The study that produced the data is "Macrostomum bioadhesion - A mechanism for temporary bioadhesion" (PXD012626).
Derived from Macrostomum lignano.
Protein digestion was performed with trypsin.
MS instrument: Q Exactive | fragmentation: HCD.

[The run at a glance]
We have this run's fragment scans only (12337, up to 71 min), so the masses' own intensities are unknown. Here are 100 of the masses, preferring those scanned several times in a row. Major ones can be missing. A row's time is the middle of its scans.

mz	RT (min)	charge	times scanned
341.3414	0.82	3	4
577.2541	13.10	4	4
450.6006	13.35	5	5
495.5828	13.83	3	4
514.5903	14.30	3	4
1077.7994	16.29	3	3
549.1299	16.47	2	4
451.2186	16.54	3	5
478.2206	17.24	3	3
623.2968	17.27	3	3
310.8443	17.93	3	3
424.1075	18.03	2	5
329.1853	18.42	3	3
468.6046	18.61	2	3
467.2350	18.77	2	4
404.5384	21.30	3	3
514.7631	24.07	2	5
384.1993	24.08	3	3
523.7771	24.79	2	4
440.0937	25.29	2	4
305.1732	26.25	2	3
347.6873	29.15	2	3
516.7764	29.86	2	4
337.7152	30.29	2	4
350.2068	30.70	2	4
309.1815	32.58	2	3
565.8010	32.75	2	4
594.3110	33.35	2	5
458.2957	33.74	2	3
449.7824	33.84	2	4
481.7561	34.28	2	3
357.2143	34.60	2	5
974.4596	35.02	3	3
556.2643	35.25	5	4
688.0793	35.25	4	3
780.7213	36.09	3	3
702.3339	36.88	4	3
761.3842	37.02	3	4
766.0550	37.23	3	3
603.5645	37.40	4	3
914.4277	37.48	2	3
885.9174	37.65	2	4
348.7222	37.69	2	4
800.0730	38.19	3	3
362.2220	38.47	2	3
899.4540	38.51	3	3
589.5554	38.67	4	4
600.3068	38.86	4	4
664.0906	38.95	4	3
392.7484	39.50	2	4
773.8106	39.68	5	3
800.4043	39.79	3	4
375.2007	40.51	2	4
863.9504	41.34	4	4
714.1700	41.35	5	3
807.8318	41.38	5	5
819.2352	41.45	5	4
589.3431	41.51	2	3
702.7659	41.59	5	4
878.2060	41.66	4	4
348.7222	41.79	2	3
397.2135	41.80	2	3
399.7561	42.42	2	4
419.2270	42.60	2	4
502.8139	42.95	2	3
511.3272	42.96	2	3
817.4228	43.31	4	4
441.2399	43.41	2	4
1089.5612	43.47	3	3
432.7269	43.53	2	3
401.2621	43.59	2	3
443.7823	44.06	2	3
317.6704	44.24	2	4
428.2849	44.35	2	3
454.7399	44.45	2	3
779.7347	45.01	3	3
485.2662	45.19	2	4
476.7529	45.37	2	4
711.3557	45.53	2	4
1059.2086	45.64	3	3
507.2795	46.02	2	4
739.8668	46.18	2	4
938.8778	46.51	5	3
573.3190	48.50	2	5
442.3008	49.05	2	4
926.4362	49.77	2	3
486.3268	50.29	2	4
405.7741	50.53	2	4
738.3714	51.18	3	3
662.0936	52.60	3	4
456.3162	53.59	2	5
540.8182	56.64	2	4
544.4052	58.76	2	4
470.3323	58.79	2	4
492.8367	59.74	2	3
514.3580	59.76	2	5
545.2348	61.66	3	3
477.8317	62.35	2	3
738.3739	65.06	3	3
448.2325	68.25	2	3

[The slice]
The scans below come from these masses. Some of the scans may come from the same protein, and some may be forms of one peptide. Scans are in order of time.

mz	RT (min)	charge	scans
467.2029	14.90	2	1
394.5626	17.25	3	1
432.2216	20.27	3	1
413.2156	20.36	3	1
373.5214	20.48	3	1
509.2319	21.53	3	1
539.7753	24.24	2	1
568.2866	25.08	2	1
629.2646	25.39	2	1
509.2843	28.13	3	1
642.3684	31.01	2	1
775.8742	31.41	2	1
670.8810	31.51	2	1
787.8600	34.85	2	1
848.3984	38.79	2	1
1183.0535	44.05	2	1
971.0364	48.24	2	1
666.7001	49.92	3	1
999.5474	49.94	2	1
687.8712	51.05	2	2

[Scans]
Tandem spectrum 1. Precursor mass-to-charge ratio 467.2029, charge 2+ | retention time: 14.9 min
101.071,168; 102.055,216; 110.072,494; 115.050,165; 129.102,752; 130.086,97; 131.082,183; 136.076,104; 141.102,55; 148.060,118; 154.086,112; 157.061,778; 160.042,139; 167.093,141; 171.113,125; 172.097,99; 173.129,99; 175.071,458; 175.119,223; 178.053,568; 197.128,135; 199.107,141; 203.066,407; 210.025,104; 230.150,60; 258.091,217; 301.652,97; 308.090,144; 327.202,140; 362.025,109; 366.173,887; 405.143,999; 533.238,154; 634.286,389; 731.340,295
Leading candidate: SDPTKPC(+57.02)E, very high, 99%
Ions assigned: immonium E at 102.055 | y(1) at 148.060 | int PT-CO at 171.113 | a(2) at 175.071 | int PT at 199.107 | b(2) at 203.066 | int TK at 230.150 | int PC(+57.02) at 258.091 | y(2) at 308.090 | int PTK at 327.202 | y(6)^2+ at 366.173 | y(3) at 405.143 | y(4) at 533.238 | y(5) at 634.286 | y(6) at 731.340

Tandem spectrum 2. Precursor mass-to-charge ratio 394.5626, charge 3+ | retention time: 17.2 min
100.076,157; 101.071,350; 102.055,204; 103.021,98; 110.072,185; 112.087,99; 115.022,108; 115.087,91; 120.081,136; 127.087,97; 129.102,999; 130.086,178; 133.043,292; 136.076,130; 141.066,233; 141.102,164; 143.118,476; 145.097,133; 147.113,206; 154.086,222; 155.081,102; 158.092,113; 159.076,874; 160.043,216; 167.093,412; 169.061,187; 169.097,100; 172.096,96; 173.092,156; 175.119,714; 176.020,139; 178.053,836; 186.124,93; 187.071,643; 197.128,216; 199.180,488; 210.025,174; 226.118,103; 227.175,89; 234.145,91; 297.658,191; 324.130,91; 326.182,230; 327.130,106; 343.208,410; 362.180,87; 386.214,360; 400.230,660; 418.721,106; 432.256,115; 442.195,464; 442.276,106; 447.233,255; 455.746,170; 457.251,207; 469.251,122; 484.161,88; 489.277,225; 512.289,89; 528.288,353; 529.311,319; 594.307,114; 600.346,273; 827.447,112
Leading candidate: unidentified

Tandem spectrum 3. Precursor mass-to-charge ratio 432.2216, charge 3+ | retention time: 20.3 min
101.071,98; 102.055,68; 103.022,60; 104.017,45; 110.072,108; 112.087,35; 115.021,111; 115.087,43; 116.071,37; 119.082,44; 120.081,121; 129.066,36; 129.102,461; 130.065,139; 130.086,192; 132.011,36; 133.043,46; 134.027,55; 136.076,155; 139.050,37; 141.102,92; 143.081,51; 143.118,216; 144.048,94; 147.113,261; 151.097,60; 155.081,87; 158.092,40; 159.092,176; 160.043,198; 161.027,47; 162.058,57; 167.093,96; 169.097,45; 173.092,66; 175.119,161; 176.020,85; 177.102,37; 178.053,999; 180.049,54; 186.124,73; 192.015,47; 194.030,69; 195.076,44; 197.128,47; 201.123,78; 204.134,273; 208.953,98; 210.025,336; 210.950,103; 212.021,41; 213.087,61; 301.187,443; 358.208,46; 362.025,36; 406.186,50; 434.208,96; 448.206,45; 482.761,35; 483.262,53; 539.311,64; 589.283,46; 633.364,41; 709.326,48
Leading candidate: AKH(+57.02)EGEWVPGK, low, 45% / (+57.02)-AKHEGEWVPGK, very low, 20% / AK(+57.02)HEGEWVPGK, very low, 5% / AKHEGE(+57.02)WVPGK, very low, 5% / another sequence or form, very low, 25%
The site of the modification is ambiguous.
Ions assigned, taking the likeliest candidate: immonium E at 102.055 | immonium H at 110.072 | y(1)-H2O at 129.102 | y(1)-NH3 at 130.086 | y(1) at 147.113 | y(3)^2+ at 151.097 | immonium W at 159.092 | y(2)-H2O at 186.124 | y(2) at 204.134 | y(3) at 301.187 | b(7)^2+ at 448.206 | b(6) at 709.326

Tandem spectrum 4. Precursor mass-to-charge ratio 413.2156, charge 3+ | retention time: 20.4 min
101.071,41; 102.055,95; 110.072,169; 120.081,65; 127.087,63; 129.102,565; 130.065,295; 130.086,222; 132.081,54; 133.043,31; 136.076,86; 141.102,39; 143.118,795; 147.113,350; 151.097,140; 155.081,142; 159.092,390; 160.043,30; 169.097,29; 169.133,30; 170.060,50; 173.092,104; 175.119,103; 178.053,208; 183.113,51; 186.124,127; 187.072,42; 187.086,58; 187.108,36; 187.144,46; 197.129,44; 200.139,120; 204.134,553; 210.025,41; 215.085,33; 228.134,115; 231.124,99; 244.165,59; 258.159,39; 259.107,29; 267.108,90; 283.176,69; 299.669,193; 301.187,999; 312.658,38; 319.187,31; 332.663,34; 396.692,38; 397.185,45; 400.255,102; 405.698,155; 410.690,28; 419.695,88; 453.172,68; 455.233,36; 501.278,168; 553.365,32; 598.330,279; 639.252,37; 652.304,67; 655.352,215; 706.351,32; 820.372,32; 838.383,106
Leading candidate: AKHEGEWVPGK, very high, 99%
Ions assigned: immonium E at 102.055 | immonium H at 110.072 | int PG-CO at 127.087 | y(1)-H2O at 129.102 | y(1)-NH3 at 130.086 | y(1) at 147.113 | y(3)^2+ at 151.097 | int PG at 155.081 | immonium W at 159.092 | int VP-CO at 169.133 | b(2)-NH3 at 183.113 | y(2)-H2O at 186.124 | int EG at 187.072 | y(2)-NH3 at 187.108 | int VP at 197.129 | b(2) at 200.139 | y(2) at 204.134 | int HE at 267.108 | y(3)-H2O at 283.176 | y(3) at 301.187 | b(3)-H2O at 319.187 | y(4) at 400.255 | b(7)-H2O^2+ at 410.690 | b(7)^2+ at 419.695 | int HEGE at 453.172 | b(6) at 652.304 | b(7)-H2O at 820.372 | b(7) at 838.383

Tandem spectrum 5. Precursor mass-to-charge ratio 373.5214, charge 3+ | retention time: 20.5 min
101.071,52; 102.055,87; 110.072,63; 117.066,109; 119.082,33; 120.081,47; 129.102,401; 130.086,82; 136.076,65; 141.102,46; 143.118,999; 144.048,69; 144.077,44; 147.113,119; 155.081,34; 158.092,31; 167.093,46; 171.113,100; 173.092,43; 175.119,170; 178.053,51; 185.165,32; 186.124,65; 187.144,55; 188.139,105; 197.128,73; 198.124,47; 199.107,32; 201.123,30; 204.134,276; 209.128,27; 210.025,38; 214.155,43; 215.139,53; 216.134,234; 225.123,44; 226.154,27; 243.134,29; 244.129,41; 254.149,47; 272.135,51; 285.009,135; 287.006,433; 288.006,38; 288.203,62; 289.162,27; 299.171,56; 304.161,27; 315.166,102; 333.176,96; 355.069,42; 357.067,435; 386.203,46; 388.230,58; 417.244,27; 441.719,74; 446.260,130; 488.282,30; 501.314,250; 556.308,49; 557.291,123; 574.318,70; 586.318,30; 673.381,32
Leading candidate: no reliable match

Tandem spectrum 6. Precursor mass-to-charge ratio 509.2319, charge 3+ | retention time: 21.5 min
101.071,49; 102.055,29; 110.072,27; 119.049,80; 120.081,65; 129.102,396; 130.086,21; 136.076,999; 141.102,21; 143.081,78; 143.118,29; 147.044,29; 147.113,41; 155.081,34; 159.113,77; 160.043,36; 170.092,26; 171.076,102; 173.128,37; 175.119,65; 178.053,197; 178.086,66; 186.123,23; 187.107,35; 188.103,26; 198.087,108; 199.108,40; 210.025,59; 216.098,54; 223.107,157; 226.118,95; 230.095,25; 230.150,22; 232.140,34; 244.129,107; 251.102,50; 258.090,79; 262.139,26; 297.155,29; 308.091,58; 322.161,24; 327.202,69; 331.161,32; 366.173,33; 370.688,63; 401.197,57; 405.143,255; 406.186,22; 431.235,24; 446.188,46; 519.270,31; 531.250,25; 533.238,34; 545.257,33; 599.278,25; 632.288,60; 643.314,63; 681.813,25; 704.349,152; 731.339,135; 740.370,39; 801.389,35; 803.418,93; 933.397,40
Against scan 1, the neutral mass is about 592.28 Da heavier. Recurring here: scan 1's y(2), y(3), y(4), y(6) and y(6)^2+.
Leading candidate: YSVDKSDPTKPC(+57.02)E, very high, 99%
Ions assigned: immonium E at 102.055 | immonium Y at 136.076 | a(2) at 223.107 | b(2) at 251.102 | y(2) at 308.091 | int PTK at 327.202 | int DKS at 331.161 | y(6)^2+ at 366.173 | y(3) at 405.143 | int DKSD at 446.188 | y(9)^2+ at 531.250 | y(4) at 533.238 | y(12)^2+ at 681.813 | y(6) at 731.339 | y(8) at 933.397

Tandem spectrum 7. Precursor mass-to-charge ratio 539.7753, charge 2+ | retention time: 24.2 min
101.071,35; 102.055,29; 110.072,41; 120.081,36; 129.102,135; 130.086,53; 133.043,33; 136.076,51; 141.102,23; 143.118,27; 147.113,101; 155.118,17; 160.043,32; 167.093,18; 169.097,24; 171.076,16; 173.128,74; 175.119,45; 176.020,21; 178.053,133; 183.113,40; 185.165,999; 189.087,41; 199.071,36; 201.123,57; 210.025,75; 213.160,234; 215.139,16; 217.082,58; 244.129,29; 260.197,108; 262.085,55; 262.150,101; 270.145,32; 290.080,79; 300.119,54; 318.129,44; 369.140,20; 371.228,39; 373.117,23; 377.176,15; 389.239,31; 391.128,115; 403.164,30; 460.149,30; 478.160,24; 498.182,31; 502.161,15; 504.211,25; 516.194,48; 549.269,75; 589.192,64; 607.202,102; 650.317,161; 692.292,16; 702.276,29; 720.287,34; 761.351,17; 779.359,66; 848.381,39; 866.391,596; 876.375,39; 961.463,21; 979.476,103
Leading candidate: VLSETC(+57.02)EIK, very high, 99%
Ions assigned: immonium E at 102.055 | y(1)-H2O at 129.102 | y(1)-NH3 at 130.086 | immonium C(cam) at 133.043 | y(1) at 147.113 | int LS-CO at 173.128 | int LS-H2O at 183.113 | a(2) at 185.165 | int SE-CO at 189.087 | int SE-H2O at 199.071 | int LS at 201.123 | b(2) at 213.160 | int SE at 217.082 | y(2) at 260.197 | int TC(+57.02) at 262.085 | int C(+57.02)E at 290.080 | int SET-H2O at 300.119 | int SET at 318.129 | y(3)-H2O at 371.228 | int ETC(+57.02)-H2O at 373.117 | y(3) at 389.239 | int ETC(+57.02) at 391.128 | int C(+57.02)EI at 403.164 | int SETC(+57.02) at 478.160 | int TC(+57.02)EI at 504.211 | y(4) at 549.269 | y(5) at 650.317 | y(6)-H2O at 761.351 | y(6) at 779.359 | y(7)-H2O at 848.381 | y(7) at 866.391 | y(8)-H2O at 961.463 | y(8) at 979.476

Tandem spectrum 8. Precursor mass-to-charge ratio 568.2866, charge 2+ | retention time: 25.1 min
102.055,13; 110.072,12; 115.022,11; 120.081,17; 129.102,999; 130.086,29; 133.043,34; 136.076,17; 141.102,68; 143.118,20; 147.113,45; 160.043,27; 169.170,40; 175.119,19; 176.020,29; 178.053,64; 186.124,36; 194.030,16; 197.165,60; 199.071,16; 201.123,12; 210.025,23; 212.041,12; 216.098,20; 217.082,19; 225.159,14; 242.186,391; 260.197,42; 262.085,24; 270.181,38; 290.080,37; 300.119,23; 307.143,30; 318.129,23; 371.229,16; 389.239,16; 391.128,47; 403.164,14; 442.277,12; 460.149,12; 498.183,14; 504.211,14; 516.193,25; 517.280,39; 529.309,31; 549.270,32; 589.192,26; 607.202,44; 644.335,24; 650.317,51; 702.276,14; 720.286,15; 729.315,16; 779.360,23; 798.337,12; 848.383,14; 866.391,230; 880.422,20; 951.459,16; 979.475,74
Compared with scan 7, the neutral mass is about 57.02 Da heavier. Recurring here: scan 7's y(1), y(2), y(3), y(4), y(5), y(6), y(7) and y(8). Shifted by that mass: scan 7's b(2) to 270.181.
Leading candidate: (+57.02)-VLSETC(+57.02)EIK, high, 90%
Ions assigned: immonium E at 102.055 | a(1) at 129.102 | y(1)-NH3 at 130.086 | immonium C(cam) at 133.043 | y(1) at 147.113 | int SE-H2O at 199.071 | int LS at 201.123 | int SE at 217.082 | a(2) at 242.186 | y(2) at 260.197 | int TC(+57.02) at 262.085 | b(2) at 270.181 | int C(+57.02)E at 290.080 | int SET-H2O at 300.119 | int SET at 318.129 | y(3)-H2O at 371.229 | y(3) at 389.239 | int ETC(+57.02) at 391.128 | int C(+57.02)EI at 403.164 | int TC(+57.02)EI at 504.211 | y(4) at 549.270 | y(5) at 650.317 | b(6)-H2O at 729.315 | y(6) at 779.360 | y(7)-H2O at 848.383 | y(7) at 866.391 | y(8) at 979.475

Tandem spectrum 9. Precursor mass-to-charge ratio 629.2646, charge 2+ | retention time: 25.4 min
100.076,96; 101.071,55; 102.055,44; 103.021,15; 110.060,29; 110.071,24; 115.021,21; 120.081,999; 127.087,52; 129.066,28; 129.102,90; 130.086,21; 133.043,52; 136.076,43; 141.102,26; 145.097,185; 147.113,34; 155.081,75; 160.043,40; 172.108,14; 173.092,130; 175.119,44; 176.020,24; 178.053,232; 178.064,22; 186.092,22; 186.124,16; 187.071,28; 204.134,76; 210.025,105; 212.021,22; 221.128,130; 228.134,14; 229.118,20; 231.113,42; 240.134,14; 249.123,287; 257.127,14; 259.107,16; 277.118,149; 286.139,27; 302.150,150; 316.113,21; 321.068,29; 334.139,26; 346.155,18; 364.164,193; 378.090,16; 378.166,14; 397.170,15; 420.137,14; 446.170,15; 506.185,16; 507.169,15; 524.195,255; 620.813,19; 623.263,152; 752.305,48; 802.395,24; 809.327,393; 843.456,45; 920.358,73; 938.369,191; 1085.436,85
Leading candidate: ATFEGEVC(+57.02)C(+57.02)GK, very high, 99%
Ions assigned: immonium E at 102.055 | immonium F at 120.081 | y(1)-H2O at 129.102 | y(1)-NH3 at 130.086 | immonium C(cam) at 133.043 | a(2) at 145.097 | y(1) at 147.113 | b(2)-H2O at 155.081 | b(2) at 173.092 | y(2)-H2O at 186.124 | int EG at 187.071 | y(2) at 204.134 | int TF-CO at 221.128 | int EV at 229.118 | int TF-H2O at 231.113 | int TF at 249.123 | int FE-H2O at 259.107 | int FE at 277.118 | int GEV at 286.139 | b(3)-H2O at 302.150 | int EGE at 316.113 | int C(+57.02)C(+57.02) at 321.068 | int FEG at 334.139 | y(3)-H2O at 346.155 | y(3) at 364.164 | int C(+57.02)C(+57.02)G at 378.090 | int TFE at 378.166 | int VC(+57.02)C(+57.02) at 420.137 | int GEVC(+57.02) at 446.170 | y(4)-H2O at 506.185 | y(4)-NH3 at 507.169 | y(4) at 524.195 | y(5) at 623.263 | y(6) at 752.305 | y(7) at 809.327 | y(8)-H2O at 920.358 | y(8) at 938.369 | y(9) at 1085.436

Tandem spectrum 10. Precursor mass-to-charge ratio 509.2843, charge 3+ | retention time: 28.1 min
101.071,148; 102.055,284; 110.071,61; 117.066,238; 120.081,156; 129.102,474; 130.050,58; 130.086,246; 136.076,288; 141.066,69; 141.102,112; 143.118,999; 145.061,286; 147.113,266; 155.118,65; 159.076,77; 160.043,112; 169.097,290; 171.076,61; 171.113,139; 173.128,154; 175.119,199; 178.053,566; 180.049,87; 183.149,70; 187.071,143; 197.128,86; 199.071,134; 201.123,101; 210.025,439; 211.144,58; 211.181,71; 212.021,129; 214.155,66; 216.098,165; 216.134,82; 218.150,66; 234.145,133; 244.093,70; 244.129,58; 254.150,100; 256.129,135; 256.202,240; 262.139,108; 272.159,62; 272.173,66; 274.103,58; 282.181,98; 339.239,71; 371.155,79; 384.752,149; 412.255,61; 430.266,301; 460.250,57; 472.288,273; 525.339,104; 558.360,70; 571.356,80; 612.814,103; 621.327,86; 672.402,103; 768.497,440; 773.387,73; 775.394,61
Leading candidate: SGEDSPALPIKPVSK via the M+1 peak, high, 90%
Ions assigned: immonium E at 102.055 | a(2) at 117.066 | y(1)-H2O at 129.102 | y(1)-NH3 at 130.086 | b(2) at 145.061 | y(1) at 147.113 | y(2)-H2O at 216.134 | y(2) at 234.145 | int SPA at 256.129 | b(3) at 274.103 | int PAL at 282.181 | int PIK at 339.239 | int DSPA at 371.155 | y(7)^2+ at 384.752 | y(4)-H2O at 412.255 | y(4) at 430.266 | y(10)^2+ at 525.339 | y(5) at 558.360 | y(7) at 768.497

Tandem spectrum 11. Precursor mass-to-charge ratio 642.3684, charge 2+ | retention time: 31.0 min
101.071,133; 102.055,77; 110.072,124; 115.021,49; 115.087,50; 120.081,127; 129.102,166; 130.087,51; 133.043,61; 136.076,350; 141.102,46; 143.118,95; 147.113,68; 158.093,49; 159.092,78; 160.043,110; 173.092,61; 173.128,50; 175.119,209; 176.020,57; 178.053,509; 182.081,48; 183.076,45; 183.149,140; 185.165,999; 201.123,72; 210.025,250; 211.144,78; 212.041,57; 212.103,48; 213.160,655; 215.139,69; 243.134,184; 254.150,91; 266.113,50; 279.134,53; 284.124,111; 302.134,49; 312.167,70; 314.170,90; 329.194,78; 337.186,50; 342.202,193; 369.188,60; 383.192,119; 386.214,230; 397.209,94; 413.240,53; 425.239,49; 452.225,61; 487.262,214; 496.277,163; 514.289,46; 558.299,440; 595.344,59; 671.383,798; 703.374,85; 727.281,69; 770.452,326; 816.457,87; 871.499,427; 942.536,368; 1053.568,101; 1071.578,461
Leading candidate: VLEATVIATGPGR, very high, 99%
Ions assigned: immonium E at 102.055 | y(1)-NH3 at 158.093 | int AT at 173.092 | int TV-CO at 173.128 | y(1) at 175.119 | a(2) at 185.165 | int TV at 201.123 | int GPG at 212.103 | b(2) at 213.160 | int LE-CO at 215.139 | int LE at 243.134 | int EAT-H2O at 284.124 | int EAT at 302.134 | y(3)-NH3 at 312.167 | int LEA at 314.170 | y(3) at 329.194 | b(3) at 342.202 | y(4)-NH3 at 369.188 | y(4) at 386.214 | b(4) at 413.240 | y(5) at 487.262 | b(5)-H2O at 496.277 | b(5) at 514.289 | y(6) at 558.299 | b(6)-H2O at 595.344 | y(7) at 671.383 | y(8) at 770.452 | y(9) at 871.499 | y(10) at 942.536 | y(11)-H2O at 1053.568 | y(11) at 1071.578

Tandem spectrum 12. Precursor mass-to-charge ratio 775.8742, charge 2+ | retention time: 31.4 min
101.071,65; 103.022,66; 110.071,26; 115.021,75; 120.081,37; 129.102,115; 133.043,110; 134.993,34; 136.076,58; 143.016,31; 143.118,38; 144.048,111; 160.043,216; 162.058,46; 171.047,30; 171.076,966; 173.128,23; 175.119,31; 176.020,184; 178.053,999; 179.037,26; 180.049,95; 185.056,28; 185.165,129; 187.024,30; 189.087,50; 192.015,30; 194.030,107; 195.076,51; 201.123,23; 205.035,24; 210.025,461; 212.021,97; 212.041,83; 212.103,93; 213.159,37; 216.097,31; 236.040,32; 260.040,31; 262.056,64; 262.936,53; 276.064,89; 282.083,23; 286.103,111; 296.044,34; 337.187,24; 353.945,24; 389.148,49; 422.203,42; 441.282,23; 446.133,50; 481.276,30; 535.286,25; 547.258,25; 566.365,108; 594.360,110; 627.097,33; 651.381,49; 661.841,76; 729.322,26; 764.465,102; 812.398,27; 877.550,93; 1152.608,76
Leading candidate: unassigned

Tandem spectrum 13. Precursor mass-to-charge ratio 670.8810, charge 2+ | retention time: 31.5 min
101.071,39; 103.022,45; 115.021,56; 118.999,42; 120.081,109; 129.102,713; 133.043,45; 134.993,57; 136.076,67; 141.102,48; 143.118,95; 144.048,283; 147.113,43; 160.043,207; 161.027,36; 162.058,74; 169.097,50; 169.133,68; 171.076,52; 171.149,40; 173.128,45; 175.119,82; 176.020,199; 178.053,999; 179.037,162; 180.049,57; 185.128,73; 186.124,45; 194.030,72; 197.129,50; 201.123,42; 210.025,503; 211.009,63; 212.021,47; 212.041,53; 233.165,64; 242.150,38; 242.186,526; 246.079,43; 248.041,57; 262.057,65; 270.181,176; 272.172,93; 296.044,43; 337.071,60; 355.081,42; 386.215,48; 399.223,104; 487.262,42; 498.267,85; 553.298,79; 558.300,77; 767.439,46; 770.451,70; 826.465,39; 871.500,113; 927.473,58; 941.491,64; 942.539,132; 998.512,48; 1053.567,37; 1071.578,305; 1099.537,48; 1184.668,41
Relative to scan 11, the neutral mass is about 57.03 Da heavier. Shared peaks include scan 11's y(1), y(4), y(5), y(6), y(8), y(9), y(10) and y(11). Shifted by that mass: scan 11's b(2) to 270.181, b(3) to 399.223.
Leading candidate: (+57.02)-VLEATVIATGPGR, moderate, 75% / another sequence or form, very low, 25%
Ions assigned: a(1) at 129.102 | y(1) at 175.119 | a(2) at 242.186 | b(2) at 270.181 | y(4) at 386.215 | b(3) at 399.223 | y(5) at 487.262 | b(5)-H2O at 553.298 | y(6) at 558.300 | y(8) at 770.451 | y(9) at 871.500 | y(10) at 942.539 | y(11)-H2O at 1053.567 | y(11) at 1071.578 | y(12) at 1184.668

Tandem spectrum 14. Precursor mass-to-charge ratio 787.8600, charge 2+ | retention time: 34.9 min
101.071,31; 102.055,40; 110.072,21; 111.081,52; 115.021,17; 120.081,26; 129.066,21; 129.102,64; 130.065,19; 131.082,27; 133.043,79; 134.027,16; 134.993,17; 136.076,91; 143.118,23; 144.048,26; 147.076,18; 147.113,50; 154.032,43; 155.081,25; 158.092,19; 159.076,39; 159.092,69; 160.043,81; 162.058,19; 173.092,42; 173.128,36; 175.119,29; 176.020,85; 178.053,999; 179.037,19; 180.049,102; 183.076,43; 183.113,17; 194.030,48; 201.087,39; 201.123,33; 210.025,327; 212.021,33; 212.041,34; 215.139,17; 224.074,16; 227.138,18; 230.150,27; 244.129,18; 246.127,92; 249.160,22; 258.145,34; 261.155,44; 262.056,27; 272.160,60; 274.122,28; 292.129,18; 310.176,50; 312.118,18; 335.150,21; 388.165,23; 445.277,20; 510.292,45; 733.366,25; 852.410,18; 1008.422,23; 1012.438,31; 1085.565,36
Leading candidate: SALYQC(+57.02)YEDAINK, high, 90%
Ions assigned: immonium Q at 101.071 | immonium E at 102.055 | y(1)-H2O at 129.102 | a(2) at 131.082 | immonium C(cam) at 133.043 | immonium Y at 136.076 | y(1) at 147.113 | b(2) at 159.076 | y(2)-NH3 at 244.129 | y(2) at 261.155 | b(3) at 272.160 | y(4) at 445.277 | y(7) at 852.410 | y(8) at 1012.438

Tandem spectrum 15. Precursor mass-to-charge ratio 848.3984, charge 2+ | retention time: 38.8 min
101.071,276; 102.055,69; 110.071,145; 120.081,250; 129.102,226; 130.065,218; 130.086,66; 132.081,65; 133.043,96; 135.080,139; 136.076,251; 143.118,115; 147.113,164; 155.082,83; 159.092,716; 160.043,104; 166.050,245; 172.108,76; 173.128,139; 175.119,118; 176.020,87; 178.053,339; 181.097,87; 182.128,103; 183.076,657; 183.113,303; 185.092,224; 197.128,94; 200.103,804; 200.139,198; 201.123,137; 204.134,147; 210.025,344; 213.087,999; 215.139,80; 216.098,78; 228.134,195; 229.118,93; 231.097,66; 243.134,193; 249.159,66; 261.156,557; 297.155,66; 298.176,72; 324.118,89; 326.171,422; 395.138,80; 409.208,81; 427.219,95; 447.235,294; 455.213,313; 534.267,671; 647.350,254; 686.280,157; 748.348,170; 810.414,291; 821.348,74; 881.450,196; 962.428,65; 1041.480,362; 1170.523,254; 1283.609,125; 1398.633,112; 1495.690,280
Leading candidate: AQPDLEC(+57.02)AYISWGGK via the M+1 peak, very high, 99%
Ions assigned: immonium Q at 101.071 | immonium E at 102.055 | y(1)-H2O at 129.102 | y(1)-NH3 at 130.086 | immonium C(cam) at 133.043 | immonium Y at 136.076 | y(1) at 147.113 | immonium W at 159.092 | a(2) at 172.108 | int IS-CO at 173.128 | b(2)-NH3 at 183.076 | int IS-H2O at 183.113 | int PD-CO at 185.092 | b(2) at 200.103 | int IS at 201.123 | y(2) at 204.134 | int PD at 213.087 | int LE-CO at 215.139 | int DL at 229.118 | int LE at 243.134 | y(3) at 261.156 | b(3) at 297.155 | int PDL at 326.171 | int C(+57.02)AY at 395.138 | y(4) at 447.235 | int PDLE at 455.213 | y(5) at 534.267 | y(6) at 647.350 | int PDLEC(+57.02)A at 686.280 | y(13)^2+ at 748.348 | y(7) at 810.414 | y(8) at 881.450 | y(9) at 1041.480 | y(10) at 1170.523 | y(11) at 1283.609 | y(12) at 1398.633 | y(13) at 1495.690

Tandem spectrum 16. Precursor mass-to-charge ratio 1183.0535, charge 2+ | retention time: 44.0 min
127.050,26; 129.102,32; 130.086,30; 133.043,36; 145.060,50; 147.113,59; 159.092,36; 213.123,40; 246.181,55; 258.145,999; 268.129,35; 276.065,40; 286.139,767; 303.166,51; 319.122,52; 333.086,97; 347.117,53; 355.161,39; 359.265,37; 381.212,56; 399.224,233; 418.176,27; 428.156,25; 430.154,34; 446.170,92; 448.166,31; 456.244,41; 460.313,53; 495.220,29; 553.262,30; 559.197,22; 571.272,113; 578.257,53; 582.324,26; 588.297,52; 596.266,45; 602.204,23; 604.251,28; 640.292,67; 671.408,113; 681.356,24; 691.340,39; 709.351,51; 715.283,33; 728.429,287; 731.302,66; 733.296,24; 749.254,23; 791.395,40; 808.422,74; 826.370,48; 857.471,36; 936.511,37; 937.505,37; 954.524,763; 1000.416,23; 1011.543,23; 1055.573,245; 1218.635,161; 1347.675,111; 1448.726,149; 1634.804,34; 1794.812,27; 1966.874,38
Leading candidate: unknown

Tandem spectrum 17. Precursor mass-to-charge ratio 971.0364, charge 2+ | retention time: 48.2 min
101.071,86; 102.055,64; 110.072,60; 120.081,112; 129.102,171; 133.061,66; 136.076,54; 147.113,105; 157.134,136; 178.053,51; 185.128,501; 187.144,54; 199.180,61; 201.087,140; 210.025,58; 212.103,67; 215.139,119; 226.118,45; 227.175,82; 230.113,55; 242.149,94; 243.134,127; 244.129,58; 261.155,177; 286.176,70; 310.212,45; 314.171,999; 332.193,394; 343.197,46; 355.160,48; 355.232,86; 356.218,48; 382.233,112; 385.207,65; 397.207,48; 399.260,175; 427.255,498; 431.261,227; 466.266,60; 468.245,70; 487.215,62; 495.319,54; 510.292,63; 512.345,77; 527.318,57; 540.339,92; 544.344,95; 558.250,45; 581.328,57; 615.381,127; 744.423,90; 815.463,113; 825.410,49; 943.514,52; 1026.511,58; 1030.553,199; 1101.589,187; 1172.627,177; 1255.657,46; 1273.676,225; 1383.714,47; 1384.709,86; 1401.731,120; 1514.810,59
Leading candidate: LAELLQTAASQAEALVANK, very high, 99%
Ions assigned: immonium Q at 101.071 | immonium E at 102.055 | y(1)-H2O at 129.102 | y(1) at 147.113 | a(2) at 157.134 | b(2) at 185.128 | int LL-CO at 199.180 | int AE at 201.087 | int QT-H2O at 212.103 | int EL-CO at 215.139 | int LL at 227.175 | int QT at 230.113 | int LQ at 242.149 | int EL at 243.134 | y(2)-NH3 at 244.129 | y(2) at 261.155 | a(3) at 286.176 | b(3) at 314.171 | y(3) at 332.193 | int LQT at 343.197 | int LLQ at 355.232 | int ELL at 356.218 | int AEAL at 385.207 | a(4) at 399.260 | b(4) at 427.255 | y(4) at 431.261 | a(5) at 512.345 | y(5)-NH3 at 527.318 | b(5) at 540.339 | y(5) at 544.344 | y(6) at 615.381 | y(7) at 744.423 | y(8) at 815.463 | y(9) at 943.514 | y(10) at 1030.553 | y(11) at 1101.589 | y(12) at 1172.627 | y(13)-H2O at 1255.657 | y(13) at 1273.676 | y(14)-H2O at 1383.714 | y(14)-NH3 at 1384.709 | y(14) at 1401.731 | y(15) at 1514.810

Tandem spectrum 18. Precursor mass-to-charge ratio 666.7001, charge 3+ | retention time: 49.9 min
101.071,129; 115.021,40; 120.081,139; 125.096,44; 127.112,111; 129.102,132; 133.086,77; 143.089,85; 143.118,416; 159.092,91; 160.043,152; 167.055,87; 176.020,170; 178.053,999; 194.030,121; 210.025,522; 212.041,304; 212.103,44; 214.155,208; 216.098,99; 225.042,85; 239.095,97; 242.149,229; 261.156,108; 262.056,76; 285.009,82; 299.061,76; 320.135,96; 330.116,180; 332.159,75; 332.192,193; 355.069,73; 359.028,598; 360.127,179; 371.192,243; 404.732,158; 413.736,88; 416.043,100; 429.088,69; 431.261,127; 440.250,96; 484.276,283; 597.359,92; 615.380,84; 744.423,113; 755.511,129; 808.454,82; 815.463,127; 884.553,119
Relative to scan 17, the neutral mass is about 57.02 Da heavier. The peaks in common include that scan's y(2), y(3), y(4), y(6), y(7) and y(8). Shifted by that mass: scan 17's b(2) to 242.149, b(3) to 371.192, b(4) to 484.276, b(5) to 597.359.
Leading candidate: (+57.02)-LAELLQTAASQAEALVANK, moderate, 70% / another sequence or form, very low, 30%
Ions assigned: immonium Q at 101.071 | y(1)-H2O at 129.102 | a(1) at 143.118 | a(2) at 214.155 | b(2) at 242.149 | y(2) at 261.156 | y(3) at 332.192 | b(3) at 371.192 | y(4) at 431.261 | b(4) at 484.276 | b(5) at 597.359 | y(6) at 615.380 | y(7) at 744.423 | b(7)-H2O at 808.454 | y(8) at 815.463

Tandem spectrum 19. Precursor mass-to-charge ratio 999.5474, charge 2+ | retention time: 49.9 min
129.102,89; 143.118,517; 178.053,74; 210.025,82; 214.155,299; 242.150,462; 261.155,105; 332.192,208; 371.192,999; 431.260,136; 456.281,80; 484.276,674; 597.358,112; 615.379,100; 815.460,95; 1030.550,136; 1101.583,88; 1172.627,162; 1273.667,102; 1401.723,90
Against scan 17, the neutral mass is about 57.02 Da heavier. Recurring here: scan 17's y(4), y(6), y(8), y(10), y(11), y(12), y(13) and y(14). Moved by the same mass: scan 17's b(2) to 242.150, b(3) to 371.192, b(4) to 484.276, b(5) to 597.358.
Leading candidate: (+57.02)-LAELLQTAASQAEALVANK, moderate, 75% / another sequence or form, very low, 25%
Ions assigned: y(1)-H2O at 129.102 | a(1) at 143.118 | a(2) at 214.155 | b(2) at 242.150 | y(2) at 261.155 | y(3) at 332.192 | b(3) at 371.192 | y(4) at 431.260 | a(4) at 456.281 | b(4) at 484.276 | b(5) at 597.358 | y(6) at 615.379 | y(8) at 815.460 | y(10) at 1030.550 | y(11) at 1101.583 | y(12) at 1172.627 | y(13) at 1273.667 | y(14) at 1401.723

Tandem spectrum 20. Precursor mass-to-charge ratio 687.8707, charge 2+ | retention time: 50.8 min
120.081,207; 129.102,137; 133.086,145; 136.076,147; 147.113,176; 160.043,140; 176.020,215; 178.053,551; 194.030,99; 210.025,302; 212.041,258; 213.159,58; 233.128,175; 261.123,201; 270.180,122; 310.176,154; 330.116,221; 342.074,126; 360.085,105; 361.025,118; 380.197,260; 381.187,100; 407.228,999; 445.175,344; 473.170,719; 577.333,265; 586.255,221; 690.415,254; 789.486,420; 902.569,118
Leading candidate: C(+39.99)TDLIVLGLPYK, moderate, 70% / another sequence or form, very low, 30%
Ions assigned: y(1)-H2O at 129.102 | immonium Y at 136.076 | y(1) at 147.113 | int IV at 213.159 | int PY-CO at 233.128 | int PY at 261.123 | int VLG at 270.180 | y(2) at 310.176 | b(3)-H2O at 342.074 | b(3) at 360.085 | y(3) at 407.228 | a(4) at 445.175 | b(4) at 473.170 | y(5) at 577.333 | b(5) at 586.255 | y(6) at 690.415 | y(7) at 789.486 | y(8) at 902.569

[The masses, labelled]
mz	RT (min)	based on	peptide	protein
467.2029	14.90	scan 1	SDPTKPC(+57.02)E	VWFC domain-containing protein (A0A267DFU7)
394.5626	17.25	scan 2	unassigned	-
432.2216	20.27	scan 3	AKH(+57.02)EGEWVPGK (only a guess)	Uncharacterized protein (A0A267FQT9), if the peptide is right
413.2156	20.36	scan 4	AKHEGEWVPGK	Uncharacterized protein (A0A267FQT9)
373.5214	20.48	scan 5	unassigned	-
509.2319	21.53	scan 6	YSVDKSDPTKPC(+57.02)E	VWFC domain-containing protein (A0A267DFU7)
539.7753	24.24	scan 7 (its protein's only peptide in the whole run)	VLSETC(+57.02)EIK	RNase H domain-containing protein (A0A1I8FVG9) (rests on one peptide)
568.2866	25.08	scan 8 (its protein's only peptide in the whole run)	(+57.02)-VLSETC(+57.02)EIK	RNase H domain-containing protein (A0A1I8FVG9) (rests on one peptide)
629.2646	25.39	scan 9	ATFEGEVC(+57.02)C(+57.02)GK	Uncharacterized protein (A0A267FQT9)
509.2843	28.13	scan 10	SGEDSPALPIKPVSK via the M+1 peak	Uncharacterized protein (A0A267G2B0)
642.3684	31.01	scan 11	VLEATVIATGPGR	10 kDa heat shock protein, mitochondrial (A0A1I8INI9)
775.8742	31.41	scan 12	unassigned	-
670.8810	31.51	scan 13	(+57.02)-VLEATVIATGPGR (uncertain)	10 kDa heat shock protein, mitochondrial (A0A1I8INI9), if the peptide is right
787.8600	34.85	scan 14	SALYQC(+57.02)YEDAINK	Uncharacterized protein (A0A267G2B0)
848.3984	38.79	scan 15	AQPDLEC(+57.02)AYISWGGK via the M+1 peak	Uncharacterized protein (A0A267FQT9)
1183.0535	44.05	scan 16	unassigned	-
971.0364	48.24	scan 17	LAELLQTAASQAEALVANK	Uncharacterized protein (A0A267G2B0)
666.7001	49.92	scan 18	(+57.02)-LAELLQTAASQAEALVANK (uncertain)	Uncharacterized protein (A0A267G2B0), if the peptide is right
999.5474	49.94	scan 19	(+57.02)-LAELLQTAASQAEALVANK (uncertain)	Uncharacterized protein (A0A267G2B0), if the peptide is right
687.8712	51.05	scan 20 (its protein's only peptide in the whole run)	C(+39.99)TDLIVLGLPYK (uncertain)	RRM domain-containing protein (A0A267F826), if the peptide is right (rests on one peptide)

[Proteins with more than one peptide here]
- Scans 1 and 6: 2 peptides of VWFC domain-containing protein (BOX15_Mlig025292g2, A0A267DFU7). These scans cover residues 158-170 of its 170 residues.
- Scans 4, 9 and 15: 3 peptides of Uncharacterized protein (BOX15_Mlig012514g1, A0A267FQT9). These scans cover residues 42-52 and 119-144 of its 158 residues. Scan 3 may belong here too.
- Scans 10, 14 and 17: 3 peptides of Uncharacterized protein (BOX15_Mlig008774g1, A0A267G2B0). These scans cover residues 75-89, 466-478 and 539-557 of its 588 residues. Scans 18 and 19 may belong here too.